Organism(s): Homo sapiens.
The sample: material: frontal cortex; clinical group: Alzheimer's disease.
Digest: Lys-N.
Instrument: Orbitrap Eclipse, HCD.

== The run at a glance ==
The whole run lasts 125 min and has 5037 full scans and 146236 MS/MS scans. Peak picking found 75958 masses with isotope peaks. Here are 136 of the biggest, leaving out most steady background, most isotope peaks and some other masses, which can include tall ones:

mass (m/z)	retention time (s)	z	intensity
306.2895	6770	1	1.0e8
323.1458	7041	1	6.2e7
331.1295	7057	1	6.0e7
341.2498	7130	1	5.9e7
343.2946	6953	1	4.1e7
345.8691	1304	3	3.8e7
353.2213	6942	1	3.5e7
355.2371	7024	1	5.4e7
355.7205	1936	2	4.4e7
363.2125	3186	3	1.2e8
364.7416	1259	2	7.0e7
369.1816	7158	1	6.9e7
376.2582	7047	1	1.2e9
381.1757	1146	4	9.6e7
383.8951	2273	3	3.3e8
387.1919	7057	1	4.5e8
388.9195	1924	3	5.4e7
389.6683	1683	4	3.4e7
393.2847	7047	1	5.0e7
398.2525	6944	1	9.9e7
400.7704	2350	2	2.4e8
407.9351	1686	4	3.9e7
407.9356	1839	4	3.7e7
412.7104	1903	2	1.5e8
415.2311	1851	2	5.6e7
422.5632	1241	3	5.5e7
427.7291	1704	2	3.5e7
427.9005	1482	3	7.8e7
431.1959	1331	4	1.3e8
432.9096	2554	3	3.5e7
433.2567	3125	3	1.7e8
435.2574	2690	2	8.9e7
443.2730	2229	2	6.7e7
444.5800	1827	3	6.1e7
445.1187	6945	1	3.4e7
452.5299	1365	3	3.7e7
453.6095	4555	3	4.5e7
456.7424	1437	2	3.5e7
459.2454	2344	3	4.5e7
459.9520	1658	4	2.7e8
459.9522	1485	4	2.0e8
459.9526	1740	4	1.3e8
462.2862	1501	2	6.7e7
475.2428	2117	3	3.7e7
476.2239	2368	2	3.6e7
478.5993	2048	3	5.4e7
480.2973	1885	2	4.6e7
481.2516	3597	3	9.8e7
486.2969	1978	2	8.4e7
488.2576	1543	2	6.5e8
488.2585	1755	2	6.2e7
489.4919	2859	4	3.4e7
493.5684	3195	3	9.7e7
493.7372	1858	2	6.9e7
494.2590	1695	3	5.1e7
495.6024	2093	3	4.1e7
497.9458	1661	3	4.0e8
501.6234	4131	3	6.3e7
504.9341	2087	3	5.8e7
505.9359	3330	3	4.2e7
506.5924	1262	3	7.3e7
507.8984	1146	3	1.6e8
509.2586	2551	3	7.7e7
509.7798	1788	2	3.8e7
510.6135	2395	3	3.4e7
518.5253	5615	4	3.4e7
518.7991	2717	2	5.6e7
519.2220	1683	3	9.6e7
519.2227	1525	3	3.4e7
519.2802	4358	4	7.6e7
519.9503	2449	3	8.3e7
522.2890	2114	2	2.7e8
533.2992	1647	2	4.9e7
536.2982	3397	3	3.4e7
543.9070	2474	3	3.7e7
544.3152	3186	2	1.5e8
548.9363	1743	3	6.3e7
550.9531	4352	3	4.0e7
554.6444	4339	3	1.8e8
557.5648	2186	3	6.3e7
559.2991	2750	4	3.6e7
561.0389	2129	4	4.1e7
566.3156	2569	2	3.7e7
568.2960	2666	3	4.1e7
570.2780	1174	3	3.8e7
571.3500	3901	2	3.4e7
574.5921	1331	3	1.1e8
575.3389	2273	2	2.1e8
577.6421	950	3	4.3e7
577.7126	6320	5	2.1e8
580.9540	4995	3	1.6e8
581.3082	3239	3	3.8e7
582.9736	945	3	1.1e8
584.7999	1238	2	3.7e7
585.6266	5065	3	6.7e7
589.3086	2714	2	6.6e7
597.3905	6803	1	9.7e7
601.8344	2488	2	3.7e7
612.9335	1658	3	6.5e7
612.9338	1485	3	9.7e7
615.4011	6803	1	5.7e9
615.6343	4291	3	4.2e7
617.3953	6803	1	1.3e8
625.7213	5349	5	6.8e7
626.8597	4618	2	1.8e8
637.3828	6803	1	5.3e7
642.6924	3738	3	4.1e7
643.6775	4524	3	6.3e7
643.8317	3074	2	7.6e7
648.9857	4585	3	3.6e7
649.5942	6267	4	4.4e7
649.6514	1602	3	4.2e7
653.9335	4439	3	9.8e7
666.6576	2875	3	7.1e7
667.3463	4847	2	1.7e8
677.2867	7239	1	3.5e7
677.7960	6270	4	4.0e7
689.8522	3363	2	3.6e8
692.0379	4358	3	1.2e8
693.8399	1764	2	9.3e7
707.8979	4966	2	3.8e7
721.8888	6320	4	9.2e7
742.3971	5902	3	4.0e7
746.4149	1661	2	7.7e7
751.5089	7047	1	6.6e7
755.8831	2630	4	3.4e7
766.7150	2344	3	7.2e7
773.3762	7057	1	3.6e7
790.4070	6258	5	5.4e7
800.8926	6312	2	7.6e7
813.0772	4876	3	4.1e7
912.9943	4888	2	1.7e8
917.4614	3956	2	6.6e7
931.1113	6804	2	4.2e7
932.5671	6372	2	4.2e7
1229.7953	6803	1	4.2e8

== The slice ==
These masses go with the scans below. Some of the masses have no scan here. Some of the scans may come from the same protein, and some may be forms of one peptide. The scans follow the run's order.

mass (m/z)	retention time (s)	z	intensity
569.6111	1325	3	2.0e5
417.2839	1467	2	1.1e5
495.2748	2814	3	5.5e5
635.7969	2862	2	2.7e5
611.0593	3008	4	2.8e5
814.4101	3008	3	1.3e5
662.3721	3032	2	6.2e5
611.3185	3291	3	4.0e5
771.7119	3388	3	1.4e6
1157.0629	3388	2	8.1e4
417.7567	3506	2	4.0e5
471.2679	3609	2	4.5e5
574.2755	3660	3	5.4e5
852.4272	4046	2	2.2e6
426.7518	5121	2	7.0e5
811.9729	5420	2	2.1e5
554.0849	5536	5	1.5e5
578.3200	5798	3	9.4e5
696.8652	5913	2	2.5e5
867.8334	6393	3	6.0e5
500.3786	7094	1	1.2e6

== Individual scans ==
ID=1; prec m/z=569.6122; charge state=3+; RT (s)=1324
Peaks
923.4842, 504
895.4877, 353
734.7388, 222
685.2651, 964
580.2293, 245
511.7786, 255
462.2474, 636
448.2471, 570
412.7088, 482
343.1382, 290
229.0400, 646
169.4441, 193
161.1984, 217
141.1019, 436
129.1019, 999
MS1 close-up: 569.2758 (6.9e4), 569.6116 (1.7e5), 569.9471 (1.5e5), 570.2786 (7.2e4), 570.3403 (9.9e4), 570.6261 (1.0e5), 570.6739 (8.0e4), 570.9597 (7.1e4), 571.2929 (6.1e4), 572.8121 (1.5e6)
Match: KQRC(cam)PPGVVPAC(cam)HNS
ID confidence: uncertain, 60%
Could also be: anything else (uncertain, 40%)
Source protein: Fatty acid synthase (FASN, P49327), if the peptide is right
Fragment annotation:
343.1382  y6++
412.7088  b7++
462.2474  b8++
511.7786  b9++
580.2293  int(PAC(cam)HN)
685.2651  y6
895.4877  a8
923.4842  b8

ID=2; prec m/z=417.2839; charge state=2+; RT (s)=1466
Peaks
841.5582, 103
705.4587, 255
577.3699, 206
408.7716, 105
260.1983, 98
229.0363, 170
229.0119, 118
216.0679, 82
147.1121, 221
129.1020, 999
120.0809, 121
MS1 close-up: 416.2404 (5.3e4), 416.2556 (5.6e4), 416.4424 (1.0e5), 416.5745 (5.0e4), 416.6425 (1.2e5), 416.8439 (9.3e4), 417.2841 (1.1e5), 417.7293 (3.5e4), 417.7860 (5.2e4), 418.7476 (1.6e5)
Match: KKFGLLK
ID confidence: probable, 95%
Source protein: Adipogenesis regulatory factor (ADIRF, Q15847)
Fragment annotation:
120.0809  imm(F)
129.1020  y1-H2O
147.1121  y1
260.1983  y2
408.7716  p-NH3++
577.3699  y5
705.4587  y6

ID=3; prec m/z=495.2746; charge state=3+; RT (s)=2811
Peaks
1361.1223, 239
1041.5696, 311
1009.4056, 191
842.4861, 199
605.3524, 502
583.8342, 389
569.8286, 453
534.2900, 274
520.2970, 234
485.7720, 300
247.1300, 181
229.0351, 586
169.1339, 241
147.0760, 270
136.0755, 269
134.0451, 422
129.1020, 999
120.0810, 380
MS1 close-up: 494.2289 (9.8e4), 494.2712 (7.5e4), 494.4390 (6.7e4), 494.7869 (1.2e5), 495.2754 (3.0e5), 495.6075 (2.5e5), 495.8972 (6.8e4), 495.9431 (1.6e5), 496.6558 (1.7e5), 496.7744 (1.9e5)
Match: KANQTKEGLPVALD
ID confidence: probable, 90%
Source protein: RNA transcription, translation and transport factor protein (RTRAF, Q9Y224)
Fragment annotation:
134.0451  y1
247.1300  y2
485.7720  b9++
534.2900  b10++
583.8342  b11++

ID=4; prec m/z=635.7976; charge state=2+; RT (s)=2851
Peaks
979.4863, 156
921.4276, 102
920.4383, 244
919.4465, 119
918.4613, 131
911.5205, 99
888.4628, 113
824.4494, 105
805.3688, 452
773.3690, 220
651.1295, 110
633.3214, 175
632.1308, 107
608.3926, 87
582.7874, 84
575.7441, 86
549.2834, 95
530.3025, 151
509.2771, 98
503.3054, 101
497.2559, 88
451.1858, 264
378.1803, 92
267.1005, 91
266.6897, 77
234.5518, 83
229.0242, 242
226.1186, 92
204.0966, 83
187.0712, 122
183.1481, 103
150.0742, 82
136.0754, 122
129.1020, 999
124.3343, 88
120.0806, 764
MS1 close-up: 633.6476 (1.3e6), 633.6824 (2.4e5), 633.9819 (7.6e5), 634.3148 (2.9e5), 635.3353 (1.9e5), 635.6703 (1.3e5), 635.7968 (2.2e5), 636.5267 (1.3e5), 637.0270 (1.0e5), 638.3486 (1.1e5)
Match: KM(ox)NPQSAFFQG
ID confidence: probable, 85%
Could also be: anything else (outside chance, 15%)
Source protein: Sterol carrier protein 2 (SCP2, P22307)
Fragment annotation:
120.0806  imm(F)
187.0712  y2-NH3
204.0966  y2
378.1803  b7-H2O++
773.3690  b7
920.4383  b8

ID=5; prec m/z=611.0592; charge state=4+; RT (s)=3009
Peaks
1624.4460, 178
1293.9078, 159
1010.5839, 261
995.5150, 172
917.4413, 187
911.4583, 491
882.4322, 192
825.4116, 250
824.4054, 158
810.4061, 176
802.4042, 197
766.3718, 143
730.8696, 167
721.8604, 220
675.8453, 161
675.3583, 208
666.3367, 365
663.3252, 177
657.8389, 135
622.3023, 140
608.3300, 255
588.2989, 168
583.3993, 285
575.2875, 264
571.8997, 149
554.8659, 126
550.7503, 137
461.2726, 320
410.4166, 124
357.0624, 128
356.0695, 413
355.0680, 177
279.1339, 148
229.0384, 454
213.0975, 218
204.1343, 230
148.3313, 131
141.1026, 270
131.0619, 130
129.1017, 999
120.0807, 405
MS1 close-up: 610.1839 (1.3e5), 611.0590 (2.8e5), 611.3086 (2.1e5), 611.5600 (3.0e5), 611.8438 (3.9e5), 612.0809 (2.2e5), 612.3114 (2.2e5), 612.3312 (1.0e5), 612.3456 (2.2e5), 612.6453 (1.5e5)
Match: KTTQETIDKTANQASDTFSGIGK
ID confidence: probable, 90%
Source protein: Adipogenesis regulatory factor (ADIRF, Q15847)
Fragment annotation:
120.0807  imm(F)
129.1017  y1-H2O
204.1343  y2
461.2726  y5
588.2989  b5
608.3300  y6
657.8389  b12-NH3++
666.3367  b12++
721.8604  b13-NH3++
824.4054  y8
911.4583  y9
917.4413  b8

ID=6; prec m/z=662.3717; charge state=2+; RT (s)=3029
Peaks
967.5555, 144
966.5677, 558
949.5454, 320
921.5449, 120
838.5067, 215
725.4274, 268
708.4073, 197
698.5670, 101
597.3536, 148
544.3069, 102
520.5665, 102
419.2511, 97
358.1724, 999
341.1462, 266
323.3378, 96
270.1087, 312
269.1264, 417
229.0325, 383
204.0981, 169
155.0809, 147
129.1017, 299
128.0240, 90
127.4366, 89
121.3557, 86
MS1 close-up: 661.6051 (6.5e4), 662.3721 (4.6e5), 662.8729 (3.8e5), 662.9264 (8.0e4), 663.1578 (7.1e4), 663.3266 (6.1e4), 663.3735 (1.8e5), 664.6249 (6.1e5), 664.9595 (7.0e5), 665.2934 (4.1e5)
Match: KLQNLQLQPGNA
ID confidence: probable, 90%
Source protein: Sterol carrier protein 2 (SCP2, P22307)
Fragment annotation:
155.0809  int(PG)
204.0981  y2
341.1462  y4-NH3
358.1724  y4
708.4073  b6-NH3
725.4274  b6
838.5067  b7
949.5454  b8-NH3
966.5677  b8

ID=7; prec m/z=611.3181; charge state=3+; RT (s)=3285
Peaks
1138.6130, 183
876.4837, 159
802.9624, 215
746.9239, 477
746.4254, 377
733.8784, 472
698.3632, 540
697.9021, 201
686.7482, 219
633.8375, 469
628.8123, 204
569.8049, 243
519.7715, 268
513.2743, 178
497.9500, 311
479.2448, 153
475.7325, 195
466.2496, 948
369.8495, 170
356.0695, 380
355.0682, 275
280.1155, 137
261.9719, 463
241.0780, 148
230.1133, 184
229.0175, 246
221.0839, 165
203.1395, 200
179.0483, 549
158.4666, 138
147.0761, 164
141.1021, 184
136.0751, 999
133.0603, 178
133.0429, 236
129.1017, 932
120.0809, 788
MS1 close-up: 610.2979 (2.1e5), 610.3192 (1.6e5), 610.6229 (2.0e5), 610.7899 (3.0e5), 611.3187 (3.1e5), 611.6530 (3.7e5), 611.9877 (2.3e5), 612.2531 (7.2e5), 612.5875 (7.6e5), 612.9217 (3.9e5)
Match: KKLAEENPDLQEAYIA
ID confidence: probable, 90%
Source protein: Ganglioside-induced differentiation-associated protein 1 (GDAP1, Q8TB36)
Fragment annotation:
129.1017  b2++
136.0751  imm(Y)
203.1395  y2
513.2743  b9++
569.8049  b10++
633.8375  b11++
698.3632  b12++
733.8784  b13++
1138.6130  b10

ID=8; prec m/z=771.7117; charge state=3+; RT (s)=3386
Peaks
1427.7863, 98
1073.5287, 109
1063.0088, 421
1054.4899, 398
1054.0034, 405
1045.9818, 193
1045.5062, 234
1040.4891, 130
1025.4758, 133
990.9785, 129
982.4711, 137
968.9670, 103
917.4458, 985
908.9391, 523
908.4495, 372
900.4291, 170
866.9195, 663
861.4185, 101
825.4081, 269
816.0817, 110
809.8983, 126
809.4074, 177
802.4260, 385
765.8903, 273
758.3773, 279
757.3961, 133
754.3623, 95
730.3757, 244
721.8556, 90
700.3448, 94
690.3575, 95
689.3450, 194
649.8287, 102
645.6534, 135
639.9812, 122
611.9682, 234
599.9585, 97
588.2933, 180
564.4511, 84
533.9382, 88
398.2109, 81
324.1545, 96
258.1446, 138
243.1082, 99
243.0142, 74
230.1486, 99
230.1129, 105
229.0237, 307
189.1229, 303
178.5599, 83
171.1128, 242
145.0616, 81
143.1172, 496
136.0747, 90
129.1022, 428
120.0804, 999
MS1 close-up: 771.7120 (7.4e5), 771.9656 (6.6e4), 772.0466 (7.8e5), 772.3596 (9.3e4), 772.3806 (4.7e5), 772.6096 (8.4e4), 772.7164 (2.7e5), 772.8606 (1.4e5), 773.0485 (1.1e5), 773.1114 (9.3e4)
Match: KTTQETIDKTANQASDTFSGIG
ID confidence: secure, 99%
Source protein: Adipogenesis regulatory factor (ADIRF, Q15847)
Fragment annotation:
120.0804  imm(F)
145.0616  int(SG)
171.1128  y2-H2O
189.1229  y2
230.1129  int(TQ)
230.1486  b2
243.1082  int(NQ)
258.1446  int(SGI)
588.2933  b5
689.3450  b6
721.8556  b13-NH3++
730.3757  b13++
765.8903  b14++
802.4260  b7
809.4074  b15++
866.9195  b16++
900.4291  b8-NH3
908.4495  b17-H2O++
908.9391  b17-NH3++
917.4458  b8
982.4711  b18-NH3++
990.9785  b18++
1025.4758  b19-H2O++
1054.0034  b20-H2O++
1054.4899  b20-NH3++
1063.0088  b20++

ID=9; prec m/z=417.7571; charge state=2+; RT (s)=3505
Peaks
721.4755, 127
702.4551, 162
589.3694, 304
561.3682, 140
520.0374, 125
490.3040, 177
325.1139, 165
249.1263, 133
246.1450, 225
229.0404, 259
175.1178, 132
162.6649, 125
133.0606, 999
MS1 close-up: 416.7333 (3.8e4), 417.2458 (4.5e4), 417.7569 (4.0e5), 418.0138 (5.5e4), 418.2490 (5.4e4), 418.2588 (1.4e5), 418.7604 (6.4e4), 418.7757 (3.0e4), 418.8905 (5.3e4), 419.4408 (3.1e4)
Match: TFLKVLN
ID confidence: uncertain, 55%
Could also be: KTFIVLN (outside chance, 15%); anything else (outside chance, 30%)
Another sequence also explains some of the peaks.
Fragment annotation for the first candidate:
133.0606  y1
246.1450  y2
249.1263  b2
490.3040  b4
589.3694  b5
702.4551  b6

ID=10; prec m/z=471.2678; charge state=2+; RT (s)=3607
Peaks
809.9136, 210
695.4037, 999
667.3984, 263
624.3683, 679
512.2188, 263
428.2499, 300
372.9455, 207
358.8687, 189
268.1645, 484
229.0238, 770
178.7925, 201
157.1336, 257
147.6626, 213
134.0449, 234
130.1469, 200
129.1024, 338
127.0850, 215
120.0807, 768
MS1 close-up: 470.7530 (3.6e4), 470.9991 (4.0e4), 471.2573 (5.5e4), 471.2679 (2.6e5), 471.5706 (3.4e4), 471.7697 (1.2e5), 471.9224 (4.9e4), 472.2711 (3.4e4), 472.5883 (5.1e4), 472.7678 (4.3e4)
Match: KEGLPVALD
ID confidence: secure, 99%
Source protein: RNA transcription, translation and transport factor protein (RTRAF, Q9Y224)
Fragment annotation:
134.0449  y1
268.1645  int(GLP)
428.2499  b4
624.3683  b6
695.4037  b7

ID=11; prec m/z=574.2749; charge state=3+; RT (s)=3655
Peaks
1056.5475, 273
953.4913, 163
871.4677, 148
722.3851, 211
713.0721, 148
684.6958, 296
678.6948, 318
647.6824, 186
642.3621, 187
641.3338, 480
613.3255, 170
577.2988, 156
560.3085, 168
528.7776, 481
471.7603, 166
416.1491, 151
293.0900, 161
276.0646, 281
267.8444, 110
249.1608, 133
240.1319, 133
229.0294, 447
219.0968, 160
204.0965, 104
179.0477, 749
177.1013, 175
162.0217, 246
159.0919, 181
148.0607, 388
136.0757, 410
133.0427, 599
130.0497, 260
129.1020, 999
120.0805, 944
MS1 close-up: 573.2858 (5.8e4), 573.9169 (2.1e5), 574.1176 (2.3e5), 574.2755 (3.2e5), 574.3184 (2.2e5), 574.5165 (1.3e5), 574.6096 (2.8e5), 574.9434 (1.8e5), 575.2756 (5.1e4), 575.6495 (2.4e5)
Match: KLTALDYHNPAGFNC(cam)
ID confidence: probable, 90%
Source protein: RNA transcription, translation and transport factor protein (RTRAF, Q9Y224)
Fragment annotation:
120.0805  imm(F)
133.0427  imm(C(cam))
136.0757  imm(Y)
179.0477  y1
276.0646  y2-NH3
293.0900  y2
471.7603  b8++
528.7776  b9++
577.2988  b10++
641.3338  b12++
1056.5475  b9

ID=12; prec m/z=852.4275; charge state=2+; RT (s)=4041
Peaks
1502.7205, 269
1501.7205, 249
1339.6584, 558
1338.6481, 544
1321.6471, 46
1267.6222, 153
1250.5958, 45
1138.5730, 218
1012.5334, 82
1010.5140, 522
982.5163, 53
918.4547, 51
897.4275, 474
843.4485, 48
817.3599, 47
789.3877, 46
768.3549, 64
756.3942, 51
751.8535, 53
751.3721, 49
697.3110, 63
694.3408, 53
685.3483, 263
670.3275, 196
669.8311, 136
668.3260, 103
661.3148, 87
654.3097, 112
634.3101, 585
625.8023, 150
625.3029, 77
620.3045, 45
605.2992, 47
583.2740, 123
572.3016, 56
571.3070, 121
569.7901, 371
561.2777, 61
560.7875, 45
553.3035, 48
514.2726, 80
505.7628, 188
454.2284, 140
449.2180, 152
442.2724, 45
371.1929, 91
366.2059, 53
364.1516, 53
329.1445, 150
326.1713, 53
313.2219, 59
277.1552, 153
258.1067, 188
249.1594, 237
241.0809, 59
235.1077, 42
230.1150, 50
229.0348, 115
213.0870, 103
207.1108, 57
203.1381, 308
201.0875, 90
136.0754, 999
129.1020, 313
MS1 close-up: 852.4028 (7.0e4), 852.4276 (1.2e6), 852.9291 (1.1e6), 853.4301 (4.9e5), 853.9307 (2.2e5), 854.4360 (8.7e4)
Relative to scan 7, the neutral mass is about 128.09 Da lighter. Shared peaks include that scan's y2. Shifted by that mass, divided by the ion's charge: scan 7's b9++ to 449.2180 (b8++ here), b10 to 1010.5140 (b9 here), b10++ to 505.7628 (b9++ here), b11++ to 569.7901 (b10++ here), b12++ to 634.3101 (b11++ here).
Match: KLAEENPDLQEAYIA
ID confidence: secure, 99%
Source protein: Ganglioside-induced differentiation-associated protein 1 (GDAP1, Q8TB36)
Fragment annotation:
136.0754  imm(Y)
201.0875  int(AE)
203.1381  y2
207.1108  int(AY-CO)
213.0870  int(PD)
230.1150  int(QE-CO)
235.1077  int(AY)
249.1594  int(YI-CO)
258.1067  int(QE)
277.1552  int(YI)
313.2219  b3
326.1713  int(PDL)
329.1445  int(QEA)
364.1516  int(EAY)
366.2059  y3
371.1929  int(LQE)
442.2724  b4
449.2180  b8++
454.2284  int(PDLQ)
505.7628  b9++
553.3035  b5-H2O
560.7875  b10-H2O++
561.2777  b10-NH3++
569.7901  b10++
571.3070  b5
583.2740  int(PDLQE)
625.3029  b11-H2O++
625.8023  b11-NH3++
634.3101  b11++
654.3097  int(PDLQEA)
661.3148  b12-NH3++
668.3260  b6-NH3
669.8311  b12++
670.3275  b12++ M+1
685.3483  b6
694.3408  y6
751.3721  b13++
897.4275  b8
982.5163  a9
1010.5140  b9
1138.5730  b10
1250.5958  b11-NH3
1267.6222  b11
1321.6471  b12-NH3
1338.6481  b12
1339.6584  b12 M+1
1501.7205  b13
1502.7205  b13 M+1

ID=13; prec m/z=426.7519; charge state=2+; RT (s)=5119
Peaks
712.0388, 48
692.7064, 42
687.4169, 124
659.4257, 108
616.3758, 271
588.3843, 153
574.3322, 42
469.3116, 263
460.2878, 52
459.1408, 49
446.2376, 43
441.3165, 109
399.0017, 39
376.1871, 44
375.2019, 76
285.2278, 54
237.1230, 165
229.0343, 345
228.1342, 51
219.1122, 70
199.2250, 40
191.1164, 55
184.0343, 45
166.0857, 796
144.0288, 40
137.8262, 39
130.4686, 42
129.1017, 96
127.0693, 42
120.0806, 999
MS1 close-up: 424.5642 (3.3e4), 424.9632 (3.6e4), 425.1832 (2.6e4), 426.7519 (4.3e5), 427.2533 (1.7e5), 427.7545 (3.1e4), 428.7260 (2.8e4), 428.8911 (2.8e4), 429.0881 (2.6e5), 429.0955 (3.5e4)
Match: KIGGIFAF
ID confidence: probable, 90%
Source protein: Sterol carrier protein 2 (SCP2, P22307)
Fragment annotation:
120.0806  imm(F)
166.0857  y1
219.1122  y2-H2O
228.1342  int(IGG)
237.1230  y2
375.2019  int(GGIF)
441.3165  a5
469.3116  b5
588.3843  a6
616.3758  b6
659.4257  a7
687.4169  b7

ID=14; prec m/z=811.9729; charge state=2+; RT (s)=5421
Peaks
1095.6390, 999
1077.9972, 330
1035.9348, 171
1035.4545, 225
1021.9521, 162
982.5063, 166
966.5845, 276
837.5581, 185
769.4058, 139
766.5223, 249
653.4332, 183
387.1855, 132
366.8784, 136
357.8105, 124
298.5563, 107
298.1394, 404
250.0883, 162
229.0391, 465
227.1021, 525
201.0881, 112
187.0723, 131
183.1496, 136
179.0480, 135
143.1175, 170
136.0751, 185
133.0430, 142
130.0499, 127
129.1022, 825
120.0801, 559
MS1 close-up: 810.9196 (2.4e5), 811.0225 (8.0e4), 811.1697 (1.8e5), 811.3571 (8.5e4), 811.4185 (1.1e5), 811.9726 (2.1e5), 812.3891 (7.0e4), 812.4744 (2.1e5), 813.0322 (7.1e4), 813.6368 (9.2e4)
Match: KVVVQVLAEEPEAVL
ID confidence: probable, 90%
Source protein: Fatty acid synthase (FASN, P49327)
Fragment annotation:
298.1394  int(PEA)
653.4332  b6
766.5223  b7
837.5581  b8
966.5845  b9
1095.6390  b10

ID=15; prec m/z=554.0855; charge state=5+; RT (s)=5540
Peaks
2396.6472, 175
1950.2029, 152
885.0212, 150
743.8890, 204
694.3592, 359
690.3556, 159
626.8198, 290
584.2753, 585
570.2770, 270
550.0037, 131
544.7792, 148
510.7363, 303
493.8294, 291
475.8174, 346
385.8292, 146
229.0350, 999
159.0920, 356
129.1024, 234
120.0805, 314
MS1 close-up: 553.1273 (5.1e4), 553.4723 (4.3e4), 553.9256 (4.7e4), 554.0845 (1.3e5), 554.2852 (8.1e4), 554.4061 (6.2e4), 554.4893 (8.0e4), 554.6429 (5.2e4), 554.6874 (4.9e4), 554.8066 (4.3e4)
Match: KDETEFRNFIVWLEDQKIRHY
ID confidence: probable, 90%
Source protein: RNA transcription, translation and transport factor protein (RTRAF, Q9Y224)
Fragment annotation:
120.0805  imm(F)
159.0920  imm(W)
510.7363  b8++
544.7792  y8++
584.2753  b9++
690.3556  b11++
694.3592  y10++
743.8890  y11++

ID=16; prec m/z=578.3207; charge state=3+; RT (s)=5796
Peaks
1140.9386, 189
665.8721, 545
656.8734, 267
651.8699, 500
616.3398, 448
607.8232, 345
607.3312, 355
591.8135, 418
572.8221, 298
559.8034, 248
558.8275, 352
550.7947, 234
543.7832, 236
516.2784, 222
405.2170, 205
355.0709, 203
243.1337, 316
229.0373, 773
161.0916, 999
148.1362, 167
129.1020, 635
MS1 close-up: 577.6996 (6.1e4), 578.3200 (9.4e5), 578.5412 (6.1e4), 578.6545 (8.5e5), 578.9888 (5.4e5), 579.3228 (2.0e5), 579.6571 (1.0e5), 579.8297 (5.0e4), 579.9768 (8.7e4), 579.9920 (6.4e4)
Match: KEFGDKVNLLSVLEAA
ID confidence: probable, 90%
Source protein: Peroxiredoxin-like 2A (PRXL2A, Q9BRX8)
Fragment annotation:
161.0916  y2
243.1337  int(LE)
405.2170  b3
516.2784  b9++
572.8221  b10++
607.3312  b11-H2O++
607.8232  b11-NH3++
616.3398  b11++
656.8734  b12-H2O++
665.8721  b12++

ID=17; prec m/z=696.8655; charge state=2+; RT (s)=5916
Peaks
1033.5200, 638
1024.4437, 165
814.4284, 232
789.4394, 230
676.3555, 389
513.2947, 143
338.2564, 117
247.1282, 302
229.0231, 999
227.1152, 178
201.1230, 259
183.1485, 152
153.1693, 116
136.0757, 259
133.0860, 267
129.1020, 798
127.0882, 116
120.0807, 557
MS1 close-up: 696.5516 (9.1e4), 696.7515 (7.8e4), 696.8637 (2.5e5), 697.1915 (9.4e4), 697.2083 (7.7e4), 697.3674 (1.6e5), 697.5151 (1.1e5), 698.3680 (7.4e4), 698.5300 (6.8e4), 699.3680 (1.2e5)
Match: KAALEYLEDIDL
ID confidence: probable, 90%
Source protein: Peroxiredoxin-like 2A (PRXL2A, Q9BRX8)
Fragment annotation:
136.0757  imm(Y)
247.1282  y2
513.2947  b5
676.3555  b6
789.4394  b7
1033.5200  b9

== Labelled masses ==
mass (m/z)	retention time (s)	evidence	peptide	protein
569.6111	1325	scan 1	KQRC(cam)PPGVVPAC(cam)HNS (uncertain)	FASN, if the peptide is right
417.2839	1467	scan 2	KKFGLLK	ADIRF
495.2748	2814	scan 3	KANQTKEGLPVALD	RTRAF
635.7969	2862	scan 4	KM(ox)NPQSAFFQG	SCP2
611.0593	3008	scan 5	KTTQETIDKTANQASDTFSGIGK	ADIRF
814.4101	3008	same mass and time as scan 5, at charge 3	KTTQETIDKTANQASDTFSGIGK	ADIRF
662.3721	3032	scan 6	KLQNLQLQPGNA	SCP2
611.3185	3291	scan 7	KKLAEENPDLQEAYIA	GDAP1
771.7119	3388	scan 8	KTTQETIDKTANQASDTFSGIG	ADIRF
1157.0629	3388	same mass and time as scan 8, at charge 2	KTTQETIDKTANQASDTFSGIG	ADIRF
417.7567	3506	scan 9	TFLKVLN (uncertain)	-
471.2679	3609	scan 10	KEGLPVALD	RTRAF
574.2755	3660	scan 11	KLTALDYHNPAGFNC(cam)	RTRAF
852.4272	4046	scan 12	KLAEENPDLQEAYIA	GDAP1
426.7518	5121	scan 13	KIGGIFAF	SCP2
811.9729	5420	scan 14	KVVVQVLAEEPEAVL	FASN
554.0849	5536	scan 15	KDETEFRNFIVWLEDQKIRHY	RTRAF
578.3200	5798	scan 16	KEFGDKVNLLSVLEAA	PRXL2A
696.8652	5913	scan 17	KAALEYLEDIDL	PRXL2A
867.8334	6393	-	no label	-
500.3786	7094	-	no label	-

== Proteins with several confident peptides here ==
- Scans 2, 5 and 8: 3 peptides of Adipogenesis regulatory factor (ADIRF, Q15847). These scans cover residues 48-76 of its 76 residues.
- Scans 3, 10, 11 and 15: 4 peptides of RNA transcription, translation and transport factor protein (RTRAF, Q9Y224). These scans cover residues 5-40 and 171-184 of its 244 residues.
- Scans 4, 6 and 13: 3 peptides of Sterol carrier protein 2 (SCP2, P22307). These scans cover residues 454-461, 511-521 and 534-545 of its 547 residues.
- Scans 7 and 12: 2 peptides of Ganglioside-induced differentiation-associated protein 1 (GDAP1, Q8TB36). These scans cover residues 172-187 of its 358 residues.
- Scans 16 and 17: 2 peptides of Peroxiredoxin-like 2A (PRXL2A, Q9BRX8). These scans cover residues 43-54 and 201-216 of its 229 residues.